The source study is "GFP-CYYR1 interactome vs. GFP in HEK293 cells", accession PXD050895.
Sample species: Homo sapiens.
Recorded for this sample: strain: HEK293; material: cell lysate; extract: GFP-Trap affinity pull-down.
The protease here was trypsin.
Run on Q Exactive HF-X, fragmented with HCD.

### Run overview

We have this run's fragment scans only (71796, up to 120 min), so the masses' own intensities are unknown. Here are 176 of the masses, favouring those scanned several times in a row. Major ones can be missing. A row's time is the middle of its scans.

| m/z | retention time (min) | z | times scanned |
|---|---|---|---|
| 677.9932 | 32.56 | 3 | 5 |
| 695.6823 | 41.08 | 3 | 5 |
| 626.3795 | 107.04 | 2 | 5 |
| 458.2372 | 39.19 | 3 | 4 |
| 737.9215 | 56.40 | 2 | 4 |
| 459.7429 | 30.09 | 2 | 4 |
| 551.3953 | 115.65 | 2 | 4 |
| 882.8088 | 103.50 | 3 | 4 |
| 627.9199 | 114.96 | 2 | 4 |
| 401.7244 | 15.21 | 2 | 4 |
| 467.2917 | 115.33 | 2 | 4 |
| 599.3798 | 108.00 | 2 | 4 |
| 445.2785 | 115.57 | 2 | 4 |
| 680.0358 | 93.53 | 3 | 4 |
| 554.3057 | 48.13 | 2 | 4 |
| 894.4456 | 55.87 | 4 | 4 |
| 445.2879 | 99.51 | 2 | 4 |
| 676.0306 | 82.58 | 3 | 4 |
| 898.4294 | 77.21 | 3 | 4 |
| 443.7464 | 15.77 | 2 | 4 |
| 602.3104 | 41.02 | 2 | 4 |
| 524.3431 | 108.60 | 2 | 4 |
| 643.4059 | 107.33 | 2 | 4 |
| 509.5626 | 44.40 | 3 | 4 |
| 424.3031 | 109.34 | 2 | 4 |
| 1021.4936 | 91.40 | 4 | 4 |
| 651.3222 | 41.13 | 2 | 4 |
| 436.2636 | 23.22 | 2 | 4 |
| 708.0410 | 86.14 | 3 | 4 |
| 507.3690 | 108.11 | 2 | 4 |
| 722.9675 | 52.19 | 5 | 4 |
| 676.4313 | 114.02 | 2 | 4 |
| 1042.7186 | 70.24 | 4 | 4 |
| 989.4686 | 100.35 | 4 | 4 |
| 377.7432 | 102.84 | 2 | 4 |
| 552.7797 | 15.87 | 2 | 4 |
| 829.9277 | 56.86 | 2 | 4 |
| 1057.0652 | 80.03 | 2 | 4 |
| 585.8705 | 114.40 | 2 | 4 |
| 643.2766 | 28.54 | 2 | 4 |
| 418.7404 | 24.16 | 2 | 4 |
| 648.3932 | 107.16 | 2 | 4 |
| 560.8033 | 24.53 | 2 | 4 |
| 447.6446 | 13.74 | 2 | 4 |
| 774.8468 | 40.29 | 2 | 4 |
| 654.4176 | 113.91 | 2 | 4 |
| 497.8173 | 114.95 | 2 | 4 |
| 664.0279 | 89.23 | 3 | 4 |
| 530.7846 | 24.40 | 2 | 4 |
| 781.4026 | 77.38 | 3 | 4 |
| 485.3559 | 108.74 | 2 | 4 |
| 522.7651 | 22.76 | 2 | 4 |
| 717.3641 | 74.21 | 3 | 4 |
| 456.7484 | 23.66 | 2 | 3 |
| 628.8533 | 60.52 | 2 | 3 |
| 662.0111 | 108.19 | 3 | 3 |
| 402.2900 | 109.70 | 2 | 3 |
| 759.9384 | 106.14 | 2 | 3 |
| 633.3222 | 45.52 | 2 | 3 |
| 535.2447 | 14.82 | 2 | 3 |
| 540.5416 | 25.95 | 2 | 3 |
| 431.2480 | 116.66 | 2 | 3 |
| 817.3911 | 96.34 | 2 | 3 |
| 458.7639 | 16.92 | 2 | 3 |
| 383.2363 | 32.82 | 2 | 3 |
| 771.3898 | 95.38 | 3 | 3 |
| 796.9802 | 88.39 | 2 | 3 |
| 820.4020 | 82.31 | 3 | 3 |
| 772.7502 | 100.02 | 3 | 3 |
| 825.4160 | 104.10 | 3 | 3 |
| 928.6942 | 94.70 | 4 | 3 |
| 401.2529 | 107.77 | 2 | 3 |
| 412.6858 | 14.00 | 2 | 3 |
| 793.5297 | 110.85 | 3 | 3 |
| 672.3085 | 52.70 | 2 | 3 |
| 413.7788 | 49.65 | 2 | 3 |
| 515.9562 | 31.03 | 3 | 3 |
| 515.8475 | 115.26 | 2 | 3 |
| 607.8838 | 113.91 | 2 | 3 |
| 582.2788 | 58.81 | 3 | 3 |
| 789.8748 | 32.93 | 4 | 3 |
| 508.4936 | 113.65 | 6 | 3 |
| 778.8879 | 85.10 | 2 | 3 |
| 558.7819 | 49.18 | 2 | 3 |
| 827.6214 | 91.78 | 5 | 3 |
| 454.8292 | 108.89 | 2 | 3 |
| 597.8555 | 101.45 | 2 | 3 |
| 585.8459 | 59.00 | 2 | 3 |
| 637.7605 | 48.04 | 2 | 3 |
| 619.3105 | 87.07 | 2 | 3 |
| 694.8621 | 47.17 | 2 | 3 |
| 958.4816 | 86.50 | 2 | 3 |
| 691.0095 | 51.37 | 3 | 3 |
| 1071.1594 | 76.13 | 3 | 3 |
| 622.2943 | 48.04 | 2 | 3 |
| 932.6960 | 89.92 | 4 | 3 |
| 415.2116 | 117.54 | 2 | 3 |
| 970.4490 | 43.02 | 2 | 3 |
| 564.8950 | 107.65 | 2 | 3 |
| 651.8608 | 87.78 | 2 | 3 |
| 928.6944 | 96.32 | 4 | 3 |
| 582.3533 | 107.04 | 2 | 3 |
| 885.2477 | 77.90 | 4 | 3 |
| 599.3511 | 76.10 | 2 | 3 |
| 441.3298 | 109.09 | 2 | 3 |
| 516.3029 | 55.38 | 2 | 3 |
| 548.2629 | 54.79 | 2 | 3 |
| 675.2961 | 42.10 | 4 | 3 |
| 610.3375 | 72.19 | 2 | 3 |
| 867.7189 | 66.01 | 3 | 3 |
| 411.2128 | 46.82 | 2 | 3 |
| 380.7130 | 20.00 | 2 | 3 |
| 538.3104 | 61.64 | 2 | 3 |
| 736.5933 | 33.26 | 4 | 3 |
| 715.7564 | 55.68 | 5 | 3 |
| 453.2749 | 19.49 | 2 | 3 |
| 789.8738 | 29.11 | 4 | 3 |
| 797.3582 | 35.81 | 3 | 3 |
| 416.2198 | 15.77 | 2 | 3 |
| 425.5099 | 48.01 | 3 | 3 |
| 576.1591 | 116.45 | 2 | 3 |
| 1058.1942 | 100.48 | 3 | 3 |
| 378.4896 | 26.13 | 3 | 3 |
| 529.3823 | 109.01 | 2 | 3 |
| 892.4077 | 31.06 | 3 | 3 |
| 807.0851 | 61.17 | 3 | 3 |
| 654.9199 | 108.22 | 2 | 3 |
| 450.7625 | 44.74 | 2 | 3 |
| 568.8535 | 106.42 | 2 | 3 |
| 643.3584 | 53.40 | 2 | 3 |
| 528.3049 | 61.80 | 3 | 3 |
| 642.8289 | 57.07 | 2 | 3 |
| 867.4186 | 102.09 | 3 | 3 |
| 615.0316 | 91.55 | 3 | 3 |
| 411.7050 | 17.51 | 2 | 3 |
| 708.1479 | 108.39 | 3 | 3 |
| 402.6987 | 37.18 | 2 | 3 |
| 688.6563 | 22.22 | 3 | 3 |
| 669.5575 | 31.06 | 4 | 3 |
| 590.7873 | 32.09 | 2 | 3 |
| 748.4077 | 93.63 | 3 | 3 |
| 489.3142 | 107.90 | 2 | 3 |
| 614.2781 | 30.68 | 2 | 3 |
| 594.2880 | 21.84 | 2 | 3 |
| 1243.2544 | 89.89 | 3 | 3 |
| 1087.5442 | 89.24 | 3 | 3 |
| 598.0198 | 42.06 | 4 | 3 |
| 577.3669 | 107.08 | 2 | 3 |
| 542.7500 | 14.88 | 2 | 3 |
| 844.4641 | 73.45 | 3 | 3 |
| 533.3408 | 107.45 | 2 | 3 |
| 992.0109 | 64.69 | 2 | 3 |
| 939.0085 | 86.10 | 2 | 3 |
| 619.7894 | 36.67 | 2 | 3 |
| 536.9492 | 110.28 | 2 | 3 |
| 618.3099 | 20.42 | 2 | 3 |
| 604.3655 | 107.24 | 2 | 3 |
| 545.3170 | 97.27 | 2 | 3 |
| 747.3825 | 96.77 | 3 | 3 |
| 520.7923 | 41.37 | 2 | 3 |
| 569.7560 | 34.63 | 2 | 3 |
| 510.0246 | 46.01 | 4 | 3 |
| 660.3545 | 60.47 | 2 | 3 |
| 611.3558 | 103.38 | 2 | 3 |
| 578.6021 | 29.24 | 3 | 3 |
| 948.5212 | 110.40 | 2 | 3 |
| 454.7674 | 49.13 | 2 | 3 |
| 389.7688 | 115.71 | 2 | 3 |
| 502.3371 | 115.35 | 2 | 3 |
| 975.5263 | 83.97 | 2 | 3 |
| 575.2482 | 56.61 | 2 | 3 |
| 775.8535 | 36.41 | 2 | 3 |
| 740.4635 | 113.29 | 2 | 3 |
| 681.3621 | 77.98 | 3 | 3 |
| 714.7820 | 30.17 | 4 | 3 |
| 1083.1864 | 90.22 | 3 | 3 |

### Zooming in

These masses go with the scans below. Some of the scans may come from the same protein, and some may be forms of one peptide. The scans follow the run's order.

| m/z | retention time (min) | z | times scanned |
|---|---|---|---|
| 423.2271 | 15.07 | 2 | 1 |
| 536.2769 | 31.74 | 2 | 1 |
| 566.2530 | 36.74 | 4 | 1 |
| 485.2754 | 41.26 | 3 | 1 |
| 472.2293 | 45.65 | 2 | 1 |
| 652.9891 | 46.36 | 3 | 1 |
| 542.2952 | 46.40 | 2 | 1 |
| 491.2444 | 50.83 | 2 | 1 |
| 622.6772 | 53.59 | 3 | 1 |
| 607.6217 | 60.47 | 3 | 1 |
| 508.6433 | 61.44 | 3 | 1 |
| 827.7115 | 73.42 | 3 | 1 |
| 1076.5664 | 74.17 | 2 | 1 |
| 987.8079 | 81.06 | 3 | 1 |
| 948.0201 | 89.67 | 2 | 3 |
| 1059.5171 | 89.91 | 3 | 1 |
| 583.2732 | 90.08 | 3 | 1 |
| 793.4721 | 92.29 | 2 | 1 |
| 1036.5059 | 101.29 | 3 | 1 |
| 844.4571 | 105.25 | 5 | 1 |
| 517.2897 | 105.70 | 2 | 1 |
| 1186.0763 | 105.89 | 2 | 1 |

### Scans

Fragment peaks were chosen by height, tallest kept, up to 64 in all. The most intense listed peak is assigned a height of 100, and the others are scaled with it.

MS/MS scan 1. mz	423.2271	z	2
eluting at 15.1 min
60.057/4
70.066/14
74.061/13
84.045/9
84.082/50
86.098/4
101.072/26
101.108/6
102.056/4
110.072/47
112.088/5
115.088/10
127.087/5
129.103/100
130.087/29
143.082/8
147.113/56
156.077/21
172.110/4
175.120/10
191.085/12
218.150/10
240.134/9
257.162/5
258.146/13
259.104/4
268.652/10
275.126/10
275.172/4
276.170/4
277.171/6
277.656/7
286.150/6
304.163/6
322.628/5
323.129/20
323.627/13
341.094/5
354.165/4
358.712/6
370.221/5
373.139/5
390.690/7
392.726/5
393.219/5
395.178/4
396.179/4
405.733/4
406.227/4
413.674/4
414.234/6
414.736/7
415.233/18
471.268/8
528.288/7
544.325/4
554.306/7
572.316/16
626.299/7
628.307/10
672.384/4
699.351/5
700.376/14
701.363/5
Suggested sequence: AAAREEAK
How sure: probable, 95%
From: tRNA methyltransferase 10 homolog C (TRMT10C, Q7L0Y3)
Fragment matches: 129.103 -> y1-H2O | 147.113 -> y1 | 84.082 -> imm. K-NH3 | 130.087 -> y1-NH3 | 115.088 -> a2 | 218.150 -> y2 | 628.307 -> b6 | 84.045 -> imm. E-H2O | 143.082 -> b2 | 101.108 -> imm. K | 370.221 -> b4 | 699.351 -> b7 | 112.088 -> imm. R-NH3 | 102.056 -> imm. E

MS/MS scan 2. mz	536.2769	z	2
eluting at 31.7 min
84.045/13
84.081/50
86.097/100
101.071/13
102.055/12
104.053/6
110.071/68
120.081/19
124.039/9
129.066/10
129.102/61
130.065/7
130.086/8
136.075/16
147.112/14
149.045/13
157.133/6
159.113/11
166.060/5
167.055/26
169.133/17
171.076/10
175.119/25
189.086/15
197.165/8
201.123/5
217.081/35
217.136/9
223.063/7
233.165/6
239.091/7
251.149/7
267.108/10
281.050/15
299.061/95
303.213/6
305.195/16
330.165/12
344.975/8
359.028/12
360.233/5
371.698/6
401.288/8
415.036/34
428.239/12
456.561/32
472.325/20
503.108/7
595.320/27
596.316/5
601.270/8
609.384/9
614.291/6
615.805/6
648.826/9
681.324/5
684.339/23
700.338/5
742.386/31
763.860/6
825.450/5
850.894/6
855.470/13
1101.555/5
Suggested sequence: TDLFYERK
How sure: secure, 99%
From: PHD finger-like domain-containing protein 5A (PHF5A, Q7RTV0)
Fragment matches: 86.097 -> imm. L/I | 129.102 -> y1-H2O | 84.081 -> imm. K-NH3 | 217.081 -> b2 | 742.386 -> y5 | 595.320 -> y4 | 120.081 -> imm. F | 136.075 -> imm. Y | 189.086 -> a2 | 147.112 -> y1 | 855.470 -> y6 | 84.045 -> imm. E-H2O | 330.165 -> b3 | 428.239 -> y6++ | 102.055 -> imm. E | 130.086 -> y1-NH3 | 371.698 -> y5++ | 303.213 -> y2
Another precursor seems to contribute: KIHEEFSEHALLR/3 at m/z 536.95, with 175.119 -> y1 | 401.288 -> y3 | 472.325 -> y4 | 609.384 -> y5 | 825.450 -> y7

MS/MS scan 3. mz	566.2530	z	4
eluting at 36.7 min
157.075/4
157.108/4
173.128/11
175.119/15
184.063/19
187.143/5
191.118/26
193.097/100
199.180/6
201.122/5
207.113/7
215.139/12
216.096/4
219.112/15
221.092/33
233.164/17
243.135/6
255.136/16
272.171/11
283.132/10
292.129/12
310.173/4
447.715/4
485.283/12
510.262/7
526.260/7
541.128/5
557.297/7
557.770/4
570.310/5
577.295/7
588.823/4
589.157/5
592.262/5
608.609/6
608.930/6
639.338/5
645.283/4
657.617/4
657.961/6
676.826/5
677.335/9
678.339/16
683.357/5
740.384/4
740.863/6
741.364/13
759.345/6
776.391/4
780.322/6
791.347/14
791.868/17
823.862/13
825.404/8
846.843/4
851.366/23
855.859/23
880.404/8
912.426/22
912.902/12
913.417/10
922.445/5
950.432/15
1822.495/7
Suggested sequence: GYAFIEYEHERDM(ox)HSAYK
How sure: probable, 90%
From: U1 small nuclear ribonucleoprotein 70 kDa (SNRNP70, P08621)
Fragment matches: 193.097 -> a2 | 221.092 -> b2 | 855.859 -> y13++ | 791.347 -> y12++ | 823.862 -> y13-CH4SO++ | 292.129 -> b3 | 759.345 -> y12-CH4SO++ | 608.609 -> y14+++ | 657.617 -> y15+++ | 846.843 -> y13-H2O++ | 645.283 -> y10++ | 310.173 -> y2

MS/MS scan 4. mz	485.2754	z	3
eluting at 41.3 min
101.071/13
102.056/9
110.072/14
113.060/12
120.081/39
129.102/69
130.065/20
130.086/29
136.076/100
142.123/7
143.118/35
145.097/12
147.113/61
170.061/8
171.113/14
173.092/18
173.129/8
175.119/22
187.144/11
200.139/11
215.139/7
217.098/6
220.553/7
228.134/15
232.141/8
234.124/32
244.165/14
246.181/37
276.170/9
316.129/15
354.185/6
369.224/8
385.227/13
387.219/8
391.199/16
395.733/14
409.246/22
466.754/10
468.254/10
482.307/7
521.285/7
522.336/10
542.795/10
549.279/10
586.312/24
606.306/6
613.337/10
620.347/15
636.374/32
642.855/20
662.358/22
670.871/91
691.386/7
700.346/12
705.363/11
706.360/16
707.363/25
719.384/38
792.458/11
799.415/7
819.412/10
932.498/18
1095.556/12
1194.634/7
Suggested sequence: ITRYQGVNLYVK
How sure: secure, 99%
From: Polyadenylate-binding protein 1 (PABPC1, P11940)
Fragment matches: 136.076 -> imm. Y | 670.871 -> y11++ | 129.102 -> y1-H2O | 147.113 -> y1 | 719.384 -> b6 | 246.181 -> y2 | 636.374 -> y5 | 130.086 -> y1-NH3 | 409.246 -> y3 | 662.358 -> b5 | 932.498 -> b8 | 391.199 -> internal NLY | 228.134 -> internal NL | 620.347 -> y10++ | 101.071 -> imm. Q | 200.139 -> internal NL-CO | 187.144 -> a2 | 792.458 -> y7 | 549.279 -> internal TRYQ | 466.754 -> b8++ | 215.139 -> b2 | 691.386 -> a6
Another precursor seems to contribute: TAVCDIPPR/2 at m/z 486.25, with 173.092 -> b2 | 175.119 -> y1 | 369.224 -> y3 | 482.307 -> y4 | 700.346 -> y6 | 799.415 -> y7

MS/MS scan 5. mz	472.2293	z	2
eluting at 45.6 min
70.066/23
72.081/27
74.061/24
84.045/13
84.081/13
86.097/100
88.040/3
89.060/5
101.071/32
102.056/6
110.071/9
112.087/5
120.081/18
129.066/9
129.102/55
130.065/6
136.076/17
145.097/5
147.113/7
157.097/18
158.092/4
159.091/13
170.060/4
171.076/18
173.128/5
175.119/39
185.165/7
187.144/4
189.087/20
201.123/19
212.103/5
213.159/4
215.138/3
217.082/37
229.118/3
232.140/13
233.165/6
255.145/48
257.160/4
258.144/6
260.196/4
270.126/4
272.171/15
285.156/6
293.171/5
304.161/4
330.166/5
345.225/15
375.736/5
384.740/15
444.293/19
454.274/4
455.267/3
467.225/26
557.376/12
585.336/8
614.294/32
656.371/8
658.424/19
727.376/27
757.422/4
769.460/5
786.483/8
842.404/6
Relative to scan 2, the neutral mass is about 128.10 Da lighter. Shared peaks include that scan's b2 and b3. Shifted by that mass: that scan's y2 to 175.119 (y1 here), y4 to 467.225 (y3 here), y5 to 614.294 (y4 here), y6 to 727.376 (y5 here).
Suggested sequence: TDLFYER
How sure: secure, 99%
From: PHD finger-like domain-containing protein 5A (PHF5A, Q7RTV0)
Fragment matches: 86.097 -> imm. L/I | 175.119 -> y1 | 217.082 -> b2 | 614.294 -> y4 | 727.376 -> y5 | 467.225 -> y3 | 74.061 -> a1 | 189.087 -> a2 | 120.081 -> imm. F | 136.076 -> imm. Y | 84.045 -> imm. E-H2O | 842.404 -> y6 | 102.056 -> imm. E | 330.166 -> b3 | 112.087 -> imm. R-NH3 | 158.092 -> y1-NH3 | 304.161 -> y2 | 88.040 -> imm. D

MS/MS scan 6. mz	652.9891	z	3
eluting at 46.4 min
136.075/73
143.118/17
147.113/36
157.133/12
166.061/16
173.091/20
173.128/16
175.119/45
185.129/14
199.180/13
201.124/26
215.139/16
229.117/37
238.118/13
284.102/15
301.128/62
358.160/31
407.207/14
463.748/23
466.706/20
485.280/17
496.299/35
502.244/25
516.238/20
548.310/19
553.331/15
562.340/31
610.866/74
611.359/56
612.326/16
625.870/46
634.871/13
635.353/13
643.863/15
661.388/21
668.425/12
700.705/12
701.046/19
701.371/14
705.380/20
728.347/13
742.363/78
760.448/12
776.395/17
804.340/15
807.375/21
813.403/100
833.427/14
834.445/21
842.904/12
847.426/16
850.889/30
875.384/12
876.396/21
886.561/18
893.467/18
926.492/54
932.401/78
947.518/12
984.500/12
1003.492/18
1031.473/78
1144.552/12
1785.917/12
Suggested sequence: SSSREQEAGVLAMDALHR
How sure: probable, 90%
From: TATA-binding protein-associated factor 172 (BTAF1, O14981)
Fragment matches: 813.403 -> y7 | 932.401 -> b9 | 1031.473 -> b10 | 742.363 -> y6 | 926.492 -> y8 | 175.119 -> y1 | 496.299 -> y4 | 463.748 -> y8++ | 466.706 -> b9++ | 516.238 -> b10++ | 804.340 -> b7 | 407.207 -> y7++ | 875.384 -> b8 | 1144.552 -> b11

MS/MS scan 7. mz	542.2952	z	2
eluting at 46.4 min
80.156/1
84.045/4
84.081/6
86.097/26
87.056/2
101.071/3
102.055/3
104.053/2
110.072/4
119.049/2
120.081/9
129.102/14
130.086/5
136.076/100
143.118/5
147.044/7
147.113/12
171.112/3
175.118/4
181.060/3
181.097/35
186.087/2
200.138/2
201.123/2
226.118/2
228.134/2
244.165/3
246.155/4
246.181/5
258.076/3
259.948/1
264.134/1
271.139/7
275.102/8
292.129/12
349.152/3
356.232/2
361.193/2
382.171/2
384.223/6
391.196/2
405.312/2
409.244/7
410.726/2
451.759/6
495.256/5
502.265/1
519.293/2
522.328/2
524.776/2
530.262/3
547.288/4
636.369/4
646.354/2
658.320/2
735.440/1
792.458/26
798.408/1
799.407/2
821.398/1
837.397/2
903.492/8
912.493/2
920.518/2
Compared with scan 4, the neutral mass is about 370.23 Da lighter. Recurring here: that scan's y1, y2, y3, y5 and y7. Moved by the same mass: scan 4's b5 to 292.129 (b2 here), b6 to 349.152 (b3 here).
Suggested sequence: YQGVNLYVK
How sure: secure, 99%
From: Polyadenylate-binding protein 1 (PABPC1, P11940) (or a close relative)
Fragment matches: 136.076 -> imm. Y | 792.458 -> y7 | 86.097 -> imm. L/I | 129.102 -> y1-H2O | 292.129 -> b2 | 147.113 -> y1 | 275.102 -> b2-NH3 | 903.492 -> y8-NH3 | 271.139 -> internal GVN | 409.244 -> y3 | 84.081 -> imm. K-NH3 | 384.223 -> internal GVNL | 130.086 -> y1-NH3 | 246.181 -> y2 | 84.045 -> imm. Q-NH3 | 636.369 -> y5 | 101.071 -> imm. Q | 349.152 -> b3 | 391.196 -> internal NLY | 228.134 -> internal NL | 920.518 -> y8 | 522.328 -> y4 | 200.138 -> internal NL-CO | 658.320 -> b6-NH3 | 186.087 -> internal QG | 87.056 -> imm. N | 735.440 -> y6 | 264.134 -> a2

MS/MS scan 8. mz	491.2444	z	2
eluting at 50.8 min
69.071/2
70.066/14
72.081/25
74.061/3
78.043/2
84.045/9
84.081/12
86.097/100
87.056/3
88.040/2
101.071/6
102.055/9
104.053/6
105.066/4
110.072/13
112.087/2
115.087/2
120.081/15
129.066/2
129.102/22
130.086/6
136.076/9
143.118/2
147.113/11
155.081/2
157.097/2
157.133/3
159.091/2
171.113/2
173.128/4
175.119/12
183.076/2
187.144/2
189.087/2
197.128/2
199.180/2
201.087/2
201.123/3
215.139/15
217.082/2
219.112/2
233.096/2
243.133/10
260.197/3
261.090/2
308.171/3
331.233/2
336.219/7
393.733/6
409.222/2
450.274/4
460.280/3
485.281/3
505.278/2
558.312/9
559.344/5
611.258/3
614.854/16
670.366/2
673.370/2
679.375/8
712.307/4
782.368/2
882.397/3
Suggested sequence: VGLTGFECR
How sure: secure, 98%
From: AN1-type zinc finger protein 6 (ZFAND6, Q6FIF0)
Fragment matches: 86.097 -> imm. L/I | 72.081 -> imm. V | 129.102 -> a2 | 120.081 -> imm. F | 215.139 -> internal LT | 175.119 -> y1 | 84.045 -> imm. E-H2O | 102.055 -> imm. E | 712.307 -> y6 | 611.258 -> y5 | 74.061 -> imm. T | 157.097 -> b2 | 197.128 -> internal LT-H2O | 143.118 -> internal GL-CO | 187.144 -> internal LT-CO | 112.087 -> imm. R-NH3 | 171.113 -> internal GL

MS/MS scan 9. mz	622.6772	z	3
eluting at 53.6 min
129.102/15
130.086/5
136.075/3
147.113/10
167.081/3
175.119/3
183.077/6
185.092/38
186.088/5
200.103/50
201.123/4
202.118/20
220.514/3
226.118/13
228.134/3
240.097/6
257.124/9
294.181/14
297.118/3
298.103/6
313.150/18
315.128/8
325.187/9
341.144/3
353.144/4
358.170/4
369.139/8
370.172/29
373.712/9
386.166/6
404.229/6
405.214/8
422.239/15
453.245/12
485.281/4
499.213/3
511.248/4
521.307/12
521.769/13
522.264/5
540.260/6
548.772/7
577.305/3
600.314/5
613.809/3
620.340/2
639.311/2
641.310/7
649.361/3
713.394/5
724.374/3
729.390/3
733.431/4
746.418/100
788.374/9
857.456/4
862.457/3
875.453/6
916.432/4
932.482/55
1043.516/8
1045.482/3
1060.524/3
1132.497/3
Suggested sequence: RQTVLDKYELLTQMK
How sure: probable, 90%
From: Vacuolar protein sorting-associated protein 37A (VPS37A, Q8NEZ2)
Fragment matches: 129.102 -> y1-H2O | 147.113 -> y1 | 713.394 -> b6 | 130.086 -> y1-NH3 | 733.431 -> y6 | 485.281 -> b4 | 136.075 -> imm. Y | 862.457 -> y7 | 620.340 -> y5

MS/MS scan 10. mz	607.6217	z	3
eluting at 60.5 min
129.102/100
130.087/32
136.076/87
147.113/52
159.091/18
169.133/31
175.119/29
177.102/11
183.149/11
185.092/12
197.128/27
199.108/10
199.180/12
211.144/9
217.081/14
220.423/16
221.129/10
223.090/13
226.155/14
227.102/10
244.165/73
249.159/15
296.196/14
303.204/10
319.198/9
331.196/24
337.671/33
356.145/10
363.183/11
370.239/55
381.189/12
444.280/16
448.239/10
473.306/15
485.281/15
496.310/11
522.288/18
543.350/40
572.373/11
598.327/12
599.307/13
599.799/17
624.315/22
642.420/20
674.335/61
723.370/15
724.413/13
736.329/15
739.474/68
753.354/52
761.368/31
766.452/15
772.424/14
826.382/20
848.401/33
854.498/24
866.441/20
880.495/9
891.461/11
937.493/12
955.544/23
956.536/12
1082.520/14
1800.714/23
Suggested sequence: SKGFGFVCFSSPEEATK
How sure: secure, 99%
From: Polyadenylate-binding protein 1 (PABPC1, P11940) (or a close relative)
Fragment matches: 129.102 -> y1-H2O | 674.335 -> y6 | 147.113 -> y1 | 848.401 -> y8 | 337.671 -> y6++ | 130.087 -> y1-NH3 | 761.368 -> y7 | 624.315 -> b6 | 381.189 -> y7++ | 356.145 -> internal PEE | 448.239 -> y4 | 199.108 -> b2-NH3 | 319.198 -> y3
Another precursor seems to contribute: KYEQGFITDPVVLSPK/3 at m/z 607.66, with 244.165 -> y2 | 331.196 -> y3 | 444.280 -> y4 | 543.350 -> y5 | 642.420 -> y6 | 739.474 -> y7 | 753.354 -> b6 | 854.498 -> y8 | 866.441 -> b7 | 955.544 -> y9 | 1082.520 -> b9

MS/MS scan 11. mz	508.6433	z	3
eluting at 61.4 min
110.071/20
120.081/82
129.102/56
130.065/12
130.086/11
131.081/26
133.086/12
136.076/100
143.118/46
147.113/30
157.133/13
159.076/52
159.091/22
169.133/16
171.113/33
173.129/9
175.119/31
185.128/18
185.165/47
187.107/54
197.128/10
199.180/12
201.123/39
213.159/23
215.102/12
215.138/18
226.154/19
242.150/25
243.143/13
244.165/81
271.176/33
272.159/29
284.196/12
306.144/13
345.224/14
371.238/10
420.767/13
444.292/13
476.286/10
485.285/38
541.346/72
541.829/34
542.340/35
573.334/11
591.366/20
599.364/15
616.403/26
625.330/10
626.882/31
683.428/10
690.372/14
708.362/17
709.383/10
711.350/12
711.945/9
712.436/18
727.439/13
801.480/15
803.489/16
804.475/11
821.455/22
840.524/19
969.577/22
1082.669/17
Suggested sequence: TGLAVLELQNKLPK
How sure: secure, 99%
From: Protein strawberry notch homolog 1 (SBNO1, A3KN83)
Fragment matches: 244.165 -> y2 | 129.102 -> y1-H2O | 159.076 -> b2 | 485.285 -> y8++ | 541.829 -> y9++ | 626.882 -> y11++ | 147.113 -> y1 | 272.159 -> b3 | 131.081 -> a2 | 242.150 -> internal GLA | 969.577 -> y8 | 591.366 -> y10++ | 840.524 -> y7 | 226.154 -> y2-H2O | 1082.669 -> y9 | 727.439 -> y6 | 420.767 -> y7++ | 284.196 -> internal LAV | 130.086 -> y1-NH3 | 476.286 -> y8-H2O++ | 683.428 -> y12++ | 711.945 -> y13++

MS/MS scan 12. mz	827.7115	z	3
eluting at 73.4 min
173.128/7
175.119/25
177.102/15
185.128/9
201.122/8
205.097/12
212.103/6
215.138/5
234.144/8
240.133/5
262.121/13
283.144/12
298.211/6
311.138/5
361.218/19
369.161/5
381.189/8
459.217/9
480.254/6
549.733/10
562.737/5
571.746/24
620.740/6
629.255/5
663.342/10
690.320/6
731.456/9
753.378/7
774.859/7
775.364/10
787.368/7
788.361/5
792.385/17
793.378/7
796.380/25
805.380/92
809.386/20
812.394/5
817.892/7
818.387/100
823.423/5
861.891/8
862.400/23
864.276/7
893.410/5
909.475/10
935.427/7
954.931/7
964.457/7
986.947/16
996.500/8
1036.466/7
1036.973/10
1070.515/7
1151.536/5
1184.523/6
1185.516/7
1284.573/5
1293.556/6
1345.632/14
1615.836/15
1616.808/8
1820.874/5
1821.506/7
Suggested sequence: GFGFVCFSSPEEATKAVTEM(ox)NGR selected as M+1
How sure: probable, 90%
From: Polyadenylate-binding protein 1 (PABPC1, P11940) (or a close relative)
Fragment matches: 818.387 -> y15++ | 175.119 -> y1 | 862.400 -> y16++ iso1 | 809.386 -> y15-H2O++ | 986.947 -> y18++ | 177.102 -> a2 | 262.121 -> b3 | 205.097 -> b2 | 775.364 -> y14++ iso1 | 1036.973 -> y19++ iso1 | 861.891 -> y16++ | 1036.466 -> y19++ | 935.427 -> y17++ | 774.859 -> y14++ | 893.410 -> y8

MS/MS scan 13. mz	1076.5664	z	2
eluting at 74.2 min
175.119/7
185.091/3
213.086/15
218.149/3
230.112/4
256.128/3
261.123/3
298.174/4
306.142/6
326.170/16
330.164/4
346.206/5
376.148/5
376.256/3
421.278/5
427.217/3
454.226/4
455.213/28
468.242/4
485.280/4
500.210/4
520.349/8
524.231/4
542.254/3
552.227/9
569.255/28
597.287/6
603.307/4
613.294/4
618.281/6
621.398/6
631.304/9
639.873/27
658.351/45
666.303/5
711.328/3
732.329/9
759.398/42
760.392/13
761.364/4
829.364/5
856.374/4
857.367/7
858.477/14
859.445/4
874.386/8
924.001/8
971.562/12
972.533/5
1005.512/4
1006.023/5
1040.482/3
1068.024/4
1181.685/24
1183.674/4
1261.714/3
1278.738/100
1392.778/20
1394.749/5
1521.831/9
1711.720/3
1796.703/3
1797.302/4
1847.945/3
Suggested sequence: AAYPDLENPPLLVTPSQQAK
How sure: secure, 99%
From: Arginine--tRNA ligase, cytoplasmic (RARS1, P54136)
Fragment matches: 1278.738 -> y12 | 658.351 -> y6 | 759.398 -> y7 | 455.213 -> internal PDLE | 569.255 -> internal PDLEN | 639.873 -> y12++ | 1181.685 -> y11 | 1392.778 -> y13 | 326.170 -> internal PDL | 213.086 -> internal PD | 858.477 -> y8 | 971.562 -> y9 | 1521.831 -> y14 | 631.304 -> b6 | 924.001 -> y17++ | 874.386 -> b8 | 520.349 -> internal PPLLV | 857.367 -> b8-NH3 | 621.398 -> internal PPLLVT | 306.142 -> b3 | 376.148 -> internal YPD | 666.303 -> internal PDLENP | 421.278 -> internal PPLL | 346.206 -> y3 | 500.210 -> b5-H2O | 856.374 -> b8-H2O | 298.174 -> internal VTP | 454.226 -> internal LENP | 613.294 -> b6-H2O | 1005.512 -> y18++ | 185.091 -> internal PS | 261.123 -> internal YP | 1261.714 -> y12-NH3 | 218.149 -> y2

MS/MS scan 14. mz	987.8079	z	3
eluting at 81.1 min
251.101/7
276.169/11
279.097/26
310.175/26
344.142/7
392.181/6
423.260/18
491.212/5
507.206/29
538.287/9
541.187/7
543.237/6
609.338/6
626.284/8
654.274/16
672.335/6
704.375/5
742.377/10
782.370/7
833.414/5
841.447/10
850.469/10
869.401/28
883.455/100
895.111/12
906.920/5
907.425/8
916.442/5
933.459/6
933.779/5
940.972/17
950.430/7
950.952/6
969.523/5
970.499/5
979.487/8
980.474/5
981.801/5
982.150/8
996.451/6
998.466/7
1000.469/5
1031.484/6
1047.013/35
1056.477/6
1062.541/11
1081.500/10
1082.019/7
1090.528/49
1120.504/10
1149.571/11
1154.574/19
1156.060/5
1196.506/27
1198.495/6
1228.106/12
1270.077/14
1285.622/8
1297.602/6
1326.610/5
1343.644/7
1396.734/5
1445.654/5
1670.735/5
Suggested sequence: YDLDFKSPDDPSRYISPDQLADLYK
How sure: secure, 99%
From: Alpha-enolase (ENO1, P06733)
Fragment matches: 883.455 -> y15++ | 1090.528 -> y19++ | 1047.013 -> y18++ | 507.206 -> b4 | 869.401 -> b7 | 1196.506 -> b10 | 310.175 -> y2 | 279.097 -> b2 | 1154.574 -> y20++ | 423.260 -> y3 | 940.972 -> y16++ | 654.274 -> b5 | 1270.077 -> b22++ | 895.111 -> y23+++ | 1228.106 -> y21++ | 276.169 -> internal FK | 1062.541 -> y9 | 1149.571 -> y10 | 850.469 -> y7 | 1120.504 -> b19++ | 538.287 -> y4 | 626.284 -> a5 | 1285.622 -> y22++ | 907.425 -> b15++ iso1 | 782.370 -> b6 | 1082.019 -> y19-NH3++ | 950.430 -> b16++ | 251.101 -> a2 | 344.142 -> internal DLD | 1056.477 -> b18++ | 933.459 -> y24+++ | 392.181 -> b3 | 906.920 -> b15++ | 1326.610 -> b23++ | 491.212 -> internal DLDF | 981.801 -> parent-H2O+++ | 704.375 -> internal PSRYIS

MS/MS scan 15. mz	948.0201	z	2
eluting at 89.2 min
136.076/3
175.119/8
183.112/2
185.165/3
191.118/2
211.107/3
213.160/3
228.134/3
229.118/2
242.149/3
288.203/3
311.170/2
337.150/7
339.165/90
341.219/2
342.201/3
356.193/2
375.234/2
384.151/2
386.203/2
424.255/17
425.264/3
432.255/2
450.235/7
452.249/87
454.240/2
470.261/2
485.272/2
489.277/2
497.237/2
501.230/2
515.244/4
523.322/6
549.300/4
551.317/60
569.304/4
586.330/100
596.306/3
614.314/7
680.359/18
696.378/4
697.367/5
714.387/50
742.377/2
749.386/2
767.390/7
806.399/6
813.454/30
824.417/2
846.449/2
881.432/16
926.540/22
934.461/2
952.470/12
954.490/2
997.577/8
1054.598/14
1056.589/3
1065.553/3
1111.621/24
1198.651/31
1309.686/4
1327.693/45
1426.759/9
Suggested sequence: no confident match

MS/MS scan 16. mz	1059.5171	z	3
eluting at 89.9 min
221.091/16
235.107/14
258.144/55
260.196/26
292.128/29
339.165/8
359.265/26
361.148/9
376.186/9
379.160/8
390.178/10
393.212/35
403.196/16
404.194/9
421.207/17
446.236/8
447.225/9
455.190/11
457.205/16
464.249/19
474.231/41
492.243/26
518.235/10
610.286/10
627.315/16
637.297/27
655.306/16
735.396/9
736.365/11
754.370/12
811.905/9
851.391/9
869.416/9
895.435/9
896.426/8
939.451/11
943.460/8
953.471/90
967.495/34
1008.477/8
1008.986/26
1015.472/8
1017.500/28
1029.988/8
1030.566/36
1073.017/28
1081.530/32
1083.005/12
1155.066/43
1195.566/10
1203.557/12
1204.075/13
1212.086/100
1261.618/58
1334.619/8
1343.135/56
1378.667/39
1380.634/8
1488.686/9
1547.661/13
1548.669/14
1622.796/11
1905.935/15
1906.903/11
Suggested sequence: SLGYAYVNFQQPADAERALDTMNFDVIK
How sure: secure, 99%
From: Polyadenylate-binding protein 1 (PABPC1, P11940) (or a close relative)
Fragment matches: 1212.086 -> y21++ | 953.471 -> y17++ | 1261.618 -> y22++ | 1343.135 -> y23++ | 258.144 -> b3 | 1155.066 -> y20++ | 474.231 -> b5-H2O | 1378.667 -> y24++ | 393.212 -> a4 | 967.495 -> y8 | 1081.530 -> y19++ | 292.128 -> internal GYA | 1017.500 -> y18++ | 1073.017 -> y19-NH3++ | 637.297 -> b6-H2O | 260.196 -> y2 | 492.243 -> b5 | 1008.986 -> y18-NH3++ | 359.265 -> y3 | 464.249 -> a5 | 421.207 -> b4 | 221.091 -> internal GY | 403.196 -> b4-H2O | 655.306 -> b6 | 627.315 -> a6 | 1905.935 -> y17 | 235.107 -> internal YA | 754.370 -> b7 | 1203.557 -> y21-NH3++ | 736.365 -> b7-H2O | 1622.796 -> y14 | 455.190 -> internal GYAY | 518.235 -> internal NFQQ | 390.178 -> internal NFQ | 811.905 -> y14++ | 851.391 -> b8-NH3 | 869.416 -> y15++ | 735.396 -> y6 | 404.194 -> internal FQQ | 1015.472 -> b9 | 1334.619 -> y23-NH3++ | 896.426 -> y16-NH3++

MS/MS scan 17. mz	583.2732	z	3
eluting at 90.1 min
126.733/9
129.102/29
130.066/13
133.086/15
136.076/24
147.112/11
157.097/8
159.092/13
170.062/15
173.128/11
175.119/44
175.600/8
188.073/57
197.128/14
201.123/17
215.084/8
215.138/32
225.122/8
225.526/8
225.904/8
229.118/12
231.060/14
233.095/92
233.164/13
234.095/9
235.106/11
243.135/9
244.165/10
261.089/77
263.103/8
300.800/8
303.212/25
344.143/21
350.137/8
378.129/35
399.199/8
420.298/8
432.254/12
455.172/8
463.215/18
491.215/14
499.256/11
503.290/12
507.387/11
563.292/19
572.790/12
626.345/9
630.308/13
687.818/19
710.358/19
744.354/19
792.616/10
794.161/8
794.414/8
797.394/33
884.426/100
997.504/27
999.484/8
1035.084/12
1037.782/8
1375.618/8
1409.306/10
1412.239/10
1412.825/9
Suggested sequence: MEIDDFLSSFMEKR
How sure: secure, 99%
From: Vacuolar protein sorting-associated protein 37A (VPS37A, Q8NEZ2)
Fragment matches: 884.426 -> y7 | 233.095 -> a2 | 261.089 -> b2 | 175.119 -> y1 | 378.129 -> internal DDF | 797.394 -> y6 | 215.138 -> internal EI-CO | 997.504 -> y8 | 303.212 -> y2 | 344.143 -> internal IDD | 744.354 -> y12++ | 710.358 -> y5 | 687.818 -> y11++ | 563.292 -> y4 | 463.215 -> internal DFLS | 201.123 -> internal LS | 231.060 -> internal DD | 630.308 -> y10++ | 229.118 -> internal ID | 572.790 -> y9++ | 432.254 -> y3 | 173.128 -> internal LS-CO | 499.256 -> y8++ | 235.106 -> internal SF | 243.135 -> internal EI | 263.103 -> internal DF | 225.122 -> internal EI-H2O | 399.199 -> y6++

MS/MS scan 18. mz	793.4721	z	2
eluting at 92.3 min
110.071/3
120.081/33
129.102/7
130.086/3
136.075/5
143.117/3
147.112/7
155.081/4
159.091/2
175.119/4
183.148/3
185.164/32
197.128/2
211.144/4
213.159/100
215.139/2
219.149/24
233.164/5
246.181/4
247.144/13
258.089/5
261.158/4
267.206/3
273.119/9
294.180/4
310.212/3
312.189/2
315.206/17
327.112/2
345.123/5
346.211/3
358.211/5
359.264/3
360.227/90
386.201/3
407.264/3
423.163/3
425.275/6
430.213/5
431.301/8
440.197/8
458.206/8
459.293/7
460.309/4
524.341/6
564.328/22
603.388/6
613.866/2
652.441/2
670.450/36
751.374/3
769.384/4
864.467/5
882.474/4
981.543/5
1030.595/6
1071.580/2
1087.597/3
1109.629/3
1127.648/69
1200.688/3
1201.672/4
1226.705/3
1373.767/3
Suggested sequence: IVFVPGCSIPLTIVK
How sure: secure, 99%
From: Arginine--tRNA ligase, cytoplasmic (RARS1, P54136)
Fragment matches: 213.159 -> b2 | 360.227 -> b3 | 1127.648 -> y11 | 670.450 -> y6 | 120.081 -> imm. F | 185.164 -> a2 | 219.149 -> internal VF-CO | 564.328 -> y11++ | 247.144 -> internal VF | 431.301 -> a4 | 458.206 -> internal PGCSI | 459.293 -> b4 | 129.102 -> y1-H2O | 147.112 -> y1 | 524.341 -> internal PLTIV | 425.275 -> internal IPLT | 1030.595 -> y10 | 258.089 -> internal PGC | 345.123 -> internal PGCS | 460.309 -> y4 | 246.181 -> y2 | 211.144 -> internal IP | 155.081 -> internal PG | 294.180 -> internal PLT-H2O | 1373.767 -> y13 | 1226.705 -> y12 | 346.211 -> internal VFV | 183.148 -> internal IP-CO | 1109.629 -> y11-H2O | 130.086 -> y1-NH3 | 359.264 -> y3 | 312.189 -> internal PLT | 613.866 -> y12++ | 652.441 -> y6-H2O | 215.139 -> internal LT | 197.128 -> internal VP

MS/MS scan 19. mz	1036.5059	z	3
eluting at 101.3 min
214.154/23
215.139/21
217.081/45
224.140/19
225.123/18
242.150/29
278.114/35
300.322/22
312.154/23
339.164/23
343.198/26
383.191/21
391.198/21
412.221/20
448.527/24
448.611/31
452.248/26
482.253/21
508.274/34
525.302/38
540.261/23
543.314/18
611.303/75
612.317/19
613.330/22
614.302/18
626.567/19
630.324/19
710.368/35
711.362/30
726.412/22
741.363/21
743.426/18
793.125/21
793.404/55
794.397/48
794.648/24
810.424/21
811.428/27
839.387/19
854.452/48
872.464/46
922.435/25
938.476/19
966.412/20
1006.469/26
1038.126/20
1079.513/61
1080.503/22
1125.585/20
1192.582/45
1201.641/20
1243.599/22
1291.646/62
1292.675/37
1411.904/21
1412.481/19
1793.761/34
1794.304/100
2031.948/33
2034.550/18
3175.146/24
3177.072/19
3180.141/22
Suggested sequence: YNLMSKDNLIVPILEEEVQNSVSGESEA
How sure: uncertain, 60%
Competing matches: something else, uncertain, 40%
From: MOB-like protein phocein (MOB4, Q9Y3A3), if the peptide is right
Fragment matches: 1079.513 -> b9 | 872.464 -> b15++ | 1192.582 -> b10 | 278.114 -> b2 | 540.261 -> b9++ | 391.198 -> b3

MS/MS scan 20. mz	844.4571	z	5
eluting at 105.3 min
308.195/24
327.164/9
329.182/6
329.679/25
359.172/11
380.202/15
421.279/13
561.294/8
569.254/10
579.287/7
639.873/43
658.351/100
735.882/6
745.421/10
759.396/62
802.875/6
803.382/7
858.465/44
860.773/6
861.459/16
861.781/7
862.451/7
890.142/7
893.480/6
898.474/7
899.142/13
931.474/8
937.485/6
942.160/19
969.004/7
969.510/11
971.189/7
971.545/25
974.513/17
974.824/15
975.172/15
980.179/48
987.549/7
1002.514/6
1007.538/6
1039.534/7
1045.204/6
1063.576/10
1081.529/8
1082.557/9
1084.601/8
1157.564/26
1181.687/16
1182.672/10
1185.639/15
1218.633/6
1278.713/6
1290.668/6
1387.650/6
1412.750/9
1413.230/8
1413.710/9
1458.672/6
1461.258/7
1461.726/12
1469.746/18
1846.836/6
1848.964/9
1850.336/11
Suggested sequence: NMINIISRLQEVFGHAIKAAYPDLENPPLLVTPSQQAK selected as M+2
How sure: uncertain, 60%
Competing matches: NMIN(deam)IISRLQEVFGHAIKAAYPDLENPPLLVTPSQQAK selected as M+1, outside chance, 15%; N(deam)MINIISRLQEVFGHAIKAAYPDLENPPLLVTPSQQAK selected as M+1, outside chance, 5%; something else, outside chance, 20%
Either deamidation, or the instrument picked a heavier isotope.
From: Arginine--tRNA ligase, cytoplasmic (RARS1, P54136)
Fragment matches for the leading candidate: 658.351 -> y6 | 759.396 -> y7 | 980.179 -> b26+++ | 858.465 -> y8 | 639.873 -> y12++ | 971.545 -> y9 | 329.679 -> y6++ | 308.195 -> internal PPL | 942.160 -> b25+++ | 1469.746 -> b26++ | 1181.687 -> y11 | 861.459 -> b23+++ | 1185.639 -> b21++ | 380.202 -> y7++ | 899.142 -> b24+++ | 421.279 -> internal PPLL | 359.172 -> b3 | 569.254 -> internal PDLEN | 1412.750 -> b25++ | 1082.557 -> b29+++ | 561.294 -> y5 | 1461.258 -> b26-NH3++ | 329.182 -> y3-NH3

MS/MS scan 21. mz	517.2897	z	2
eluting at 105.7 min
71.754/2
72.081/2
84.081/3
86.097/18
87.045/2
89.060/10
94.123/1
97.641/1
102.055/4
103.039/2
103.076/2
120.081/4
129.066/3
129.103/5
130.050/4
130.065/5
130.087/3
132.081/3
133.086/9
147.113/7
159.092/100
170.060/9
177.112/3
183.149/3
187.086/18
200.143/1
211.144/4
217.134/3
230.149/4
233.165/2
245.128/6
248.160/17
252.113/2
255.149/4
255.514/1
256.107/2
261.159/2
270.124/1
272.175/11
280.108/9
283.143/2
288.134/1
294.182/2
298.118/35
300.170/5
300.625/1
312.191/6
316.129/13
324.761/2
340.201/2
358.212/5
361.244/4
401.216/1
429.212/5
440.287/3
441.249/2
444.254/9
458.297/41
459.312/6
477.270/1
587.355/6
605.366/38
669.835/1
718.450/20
Suggested sequence: (ac)-SWLFPLTK
How sure: secure, 99%
From: Vacuolar protein sorting-associated protein 37A (VPS37A, Q8NEZ2)
Fragment matches: 159.092 -> imm. W | 458.297 -> y4 | 605.366 -> y5 | 298.118 -> b2-H2O | 718.450 -> y6 | 86.097 -> imm. L/I | 248.160 -> y2 | 316.129 -> b2 | 272.175 -> internal WL-CO | 444.254 -> y7-NH3++ | 147.113 -> y1 | 587.355 -> y5-H2O | 312.191 -> internal PLT | 245.128 -> internal FP | 429.212 -> b3 | 358.212 -> internal LFP | 129.103 -> y1-H2O | 300.170 -> internal WL | 120.081 -> imm. F | 211.144 -> internal PL | 361.244 -> y3 | 130.050 -> b1 | 102.055 -> a1 | 230.149 -> y2-H2O | 440.287 -> y4-H2O | 183.149 -> internal PL-CO | 84.081 -> imm. K-NH3 | 217.134 -> internal FP-CO | 130.087 -> y1-NH3 | 261.159 -> internal LF | 233.165 -> internal LF-CO | 294.182 -> y5-H2O++ | 288.134 -> a2 | 401.216 -> a3

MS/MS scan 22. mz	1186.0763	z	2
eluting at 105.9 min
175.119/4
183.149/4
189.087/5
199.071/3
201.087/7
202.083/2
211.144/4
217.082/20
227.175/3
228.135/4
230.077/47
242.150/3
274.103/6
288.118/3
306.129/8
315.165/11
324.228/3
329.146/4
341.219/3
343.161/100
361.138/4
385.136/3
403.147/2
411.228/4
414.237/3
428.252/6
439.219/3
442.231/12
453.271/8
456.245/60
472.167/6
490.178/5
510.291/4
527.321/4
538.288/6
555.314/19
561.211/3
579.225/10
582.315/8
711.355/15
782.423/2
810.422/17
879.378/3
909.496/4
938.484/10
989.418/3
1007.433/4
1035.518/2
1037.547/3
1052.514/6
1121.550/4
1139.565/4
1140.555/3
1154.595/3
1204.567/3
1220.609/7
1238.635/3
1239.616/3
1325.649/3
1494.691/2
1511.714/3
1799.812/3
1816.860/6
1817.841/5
Suggested sequence: DNLIVPILEEEVQNSVSGESEA
How sure: probable, 90%
From: MOB-like protein phocein (MOB4, Q9Y3A3)
Fragment matches: 343.161 -> b3 | 456.245 -> b4 | 230.077 -> b2 | 217.082 -> internal ES | 555.314 -> b5 | 711.355 -> internal PILEEE | 315.165 -> a3 | 579.225 -> y6 | 453.271 -> internal PILE | 582.315 -> internal PILEE | 306.129 -> y3 | 201.087 -> y2-H2O | 428.252 -> a4 | 1816.860 -> y17 | 274.103 -> internal SGE | 538.288 -> b5-NH3 | 189.087 -> internal ES-CO | 527.321 -> a5 | 183.149 -> internal PI-CO | 361.138 -> internal SGES | 1007.433 -> y10 | 228.135 -> internal NL | 211.144 -> internal PI | 561.211 -> y6-H2O | 1799.812 -> y17-NH3 | 439.219 -> b4-NH3 | 341.219 -> internal NLI | 324.228 -> internal PIL | 199.071 -> internal ES-H2O | 227.175 -> internal LI | 288.118 -> y3-H2O | 989.418 -> y10-H2O | 202.083 -> a2 | 403.147 -> internal GESE

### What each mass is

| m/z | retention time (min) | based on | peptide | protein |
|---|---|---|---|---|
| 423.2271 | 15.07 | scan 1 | AAAREEAK | TRMT10C |
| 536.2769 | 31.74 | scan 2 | TDLFYERK | PHF5A |
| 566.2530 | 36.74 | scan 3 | GYAFIEYEHERDM(ox)HSAYK | SNRNP70 |
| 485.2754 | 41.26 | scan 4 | ITRYQGVNLYVK | PABPC1 |
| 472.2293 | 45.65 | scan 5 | TDLFYER | PHF5A |
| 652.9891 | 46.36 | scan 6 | SSSREQEAGVLAMDALHR | BTAF1 |
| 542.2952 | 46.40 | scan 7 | YQGVNLYVK | PABPC1 (or a close relative) |
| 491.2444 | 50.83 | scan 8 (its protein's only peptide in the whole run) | VGLTGFECR | ZFAND6 (rests on one peptide) |
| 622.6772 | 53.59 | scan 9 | RQTVLDKYELLTQMK | VPS37A |
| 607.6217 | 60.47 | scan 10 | SKGFGFVCFSSPEEATK | PABPC1 (or a close relative) |
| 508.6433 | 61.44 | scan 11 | TGLAVLELQNKLPK | SBNO1 |
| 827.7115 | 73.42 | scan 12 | GFGFVCFSSPEEATKAVTEM(ox)NGR selected as M+1 | PABPC1 (or a close relative) |
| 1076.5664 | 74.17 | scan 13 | AAYPDLENPPLLVTPSQQAK | RARS1 |
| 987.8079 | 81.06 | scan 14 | YDLDFKSPDDPSRYISPDQLADLYK | ENO1 |
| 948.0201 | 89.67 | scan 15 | no label | - |
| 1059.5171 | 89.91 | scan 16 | SLGYAYVNFQQPADAERALDTMNFDVIK | PABPC1 (or a close relative) |
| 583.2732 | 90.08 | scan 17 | MEIDDFLSSFMEKR | VPS37A |
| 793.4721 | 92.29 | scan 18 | IVFVPGCSIPLTIVK | RARS1 |
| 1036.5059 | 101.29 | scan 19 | YNLMSKDNLIVPILEEEVQNSVSGESEA (uncertain) | MOB4, if the peptide is right |
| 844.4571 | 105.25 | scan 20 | NMINIISRLQEVFGHAIKAAYPDLENPPLLVTPSQQAK selected as M+2 (uncertain) | RARS1 |
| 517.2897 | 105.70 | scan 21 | (ac)-SWLFPLTK | VPS37A |
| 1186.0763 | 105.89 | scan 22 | DNLIVPILEEEVQNSVSGESEA | MOB4 |

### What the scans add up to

- Scans 2 and 5: 2 peptides of PHD finger-like domain-containing protein 5A (PHF5A, Q7RTV0). These scans cover residues 96-103 of its 110 residues.
- Scans 4, 7, 10, 12 and 16: 5 peptides of Polyadenylate-binding protein 1 (PABPC1, P11940). These scans cover residues 51-78, 288-299 and 332-356 of its 636 residues. 4 of the peptides could also come from a close relative.
- Scans 9, 17 and 21: 3 peptides of Vacuolar protein sorting-associated protein 37A (VPS37A, Q8NEZ2). These scans cover residues 2-9, 294-308 and 357-370 of its 397 residues.
- Scans 13, 18 and 20: 3 peptides of Arginine--tRNA ligase, cytoplasmic (RARS1, P54136). These scans cover residues 72-109 and 363-377 of its 660 residues.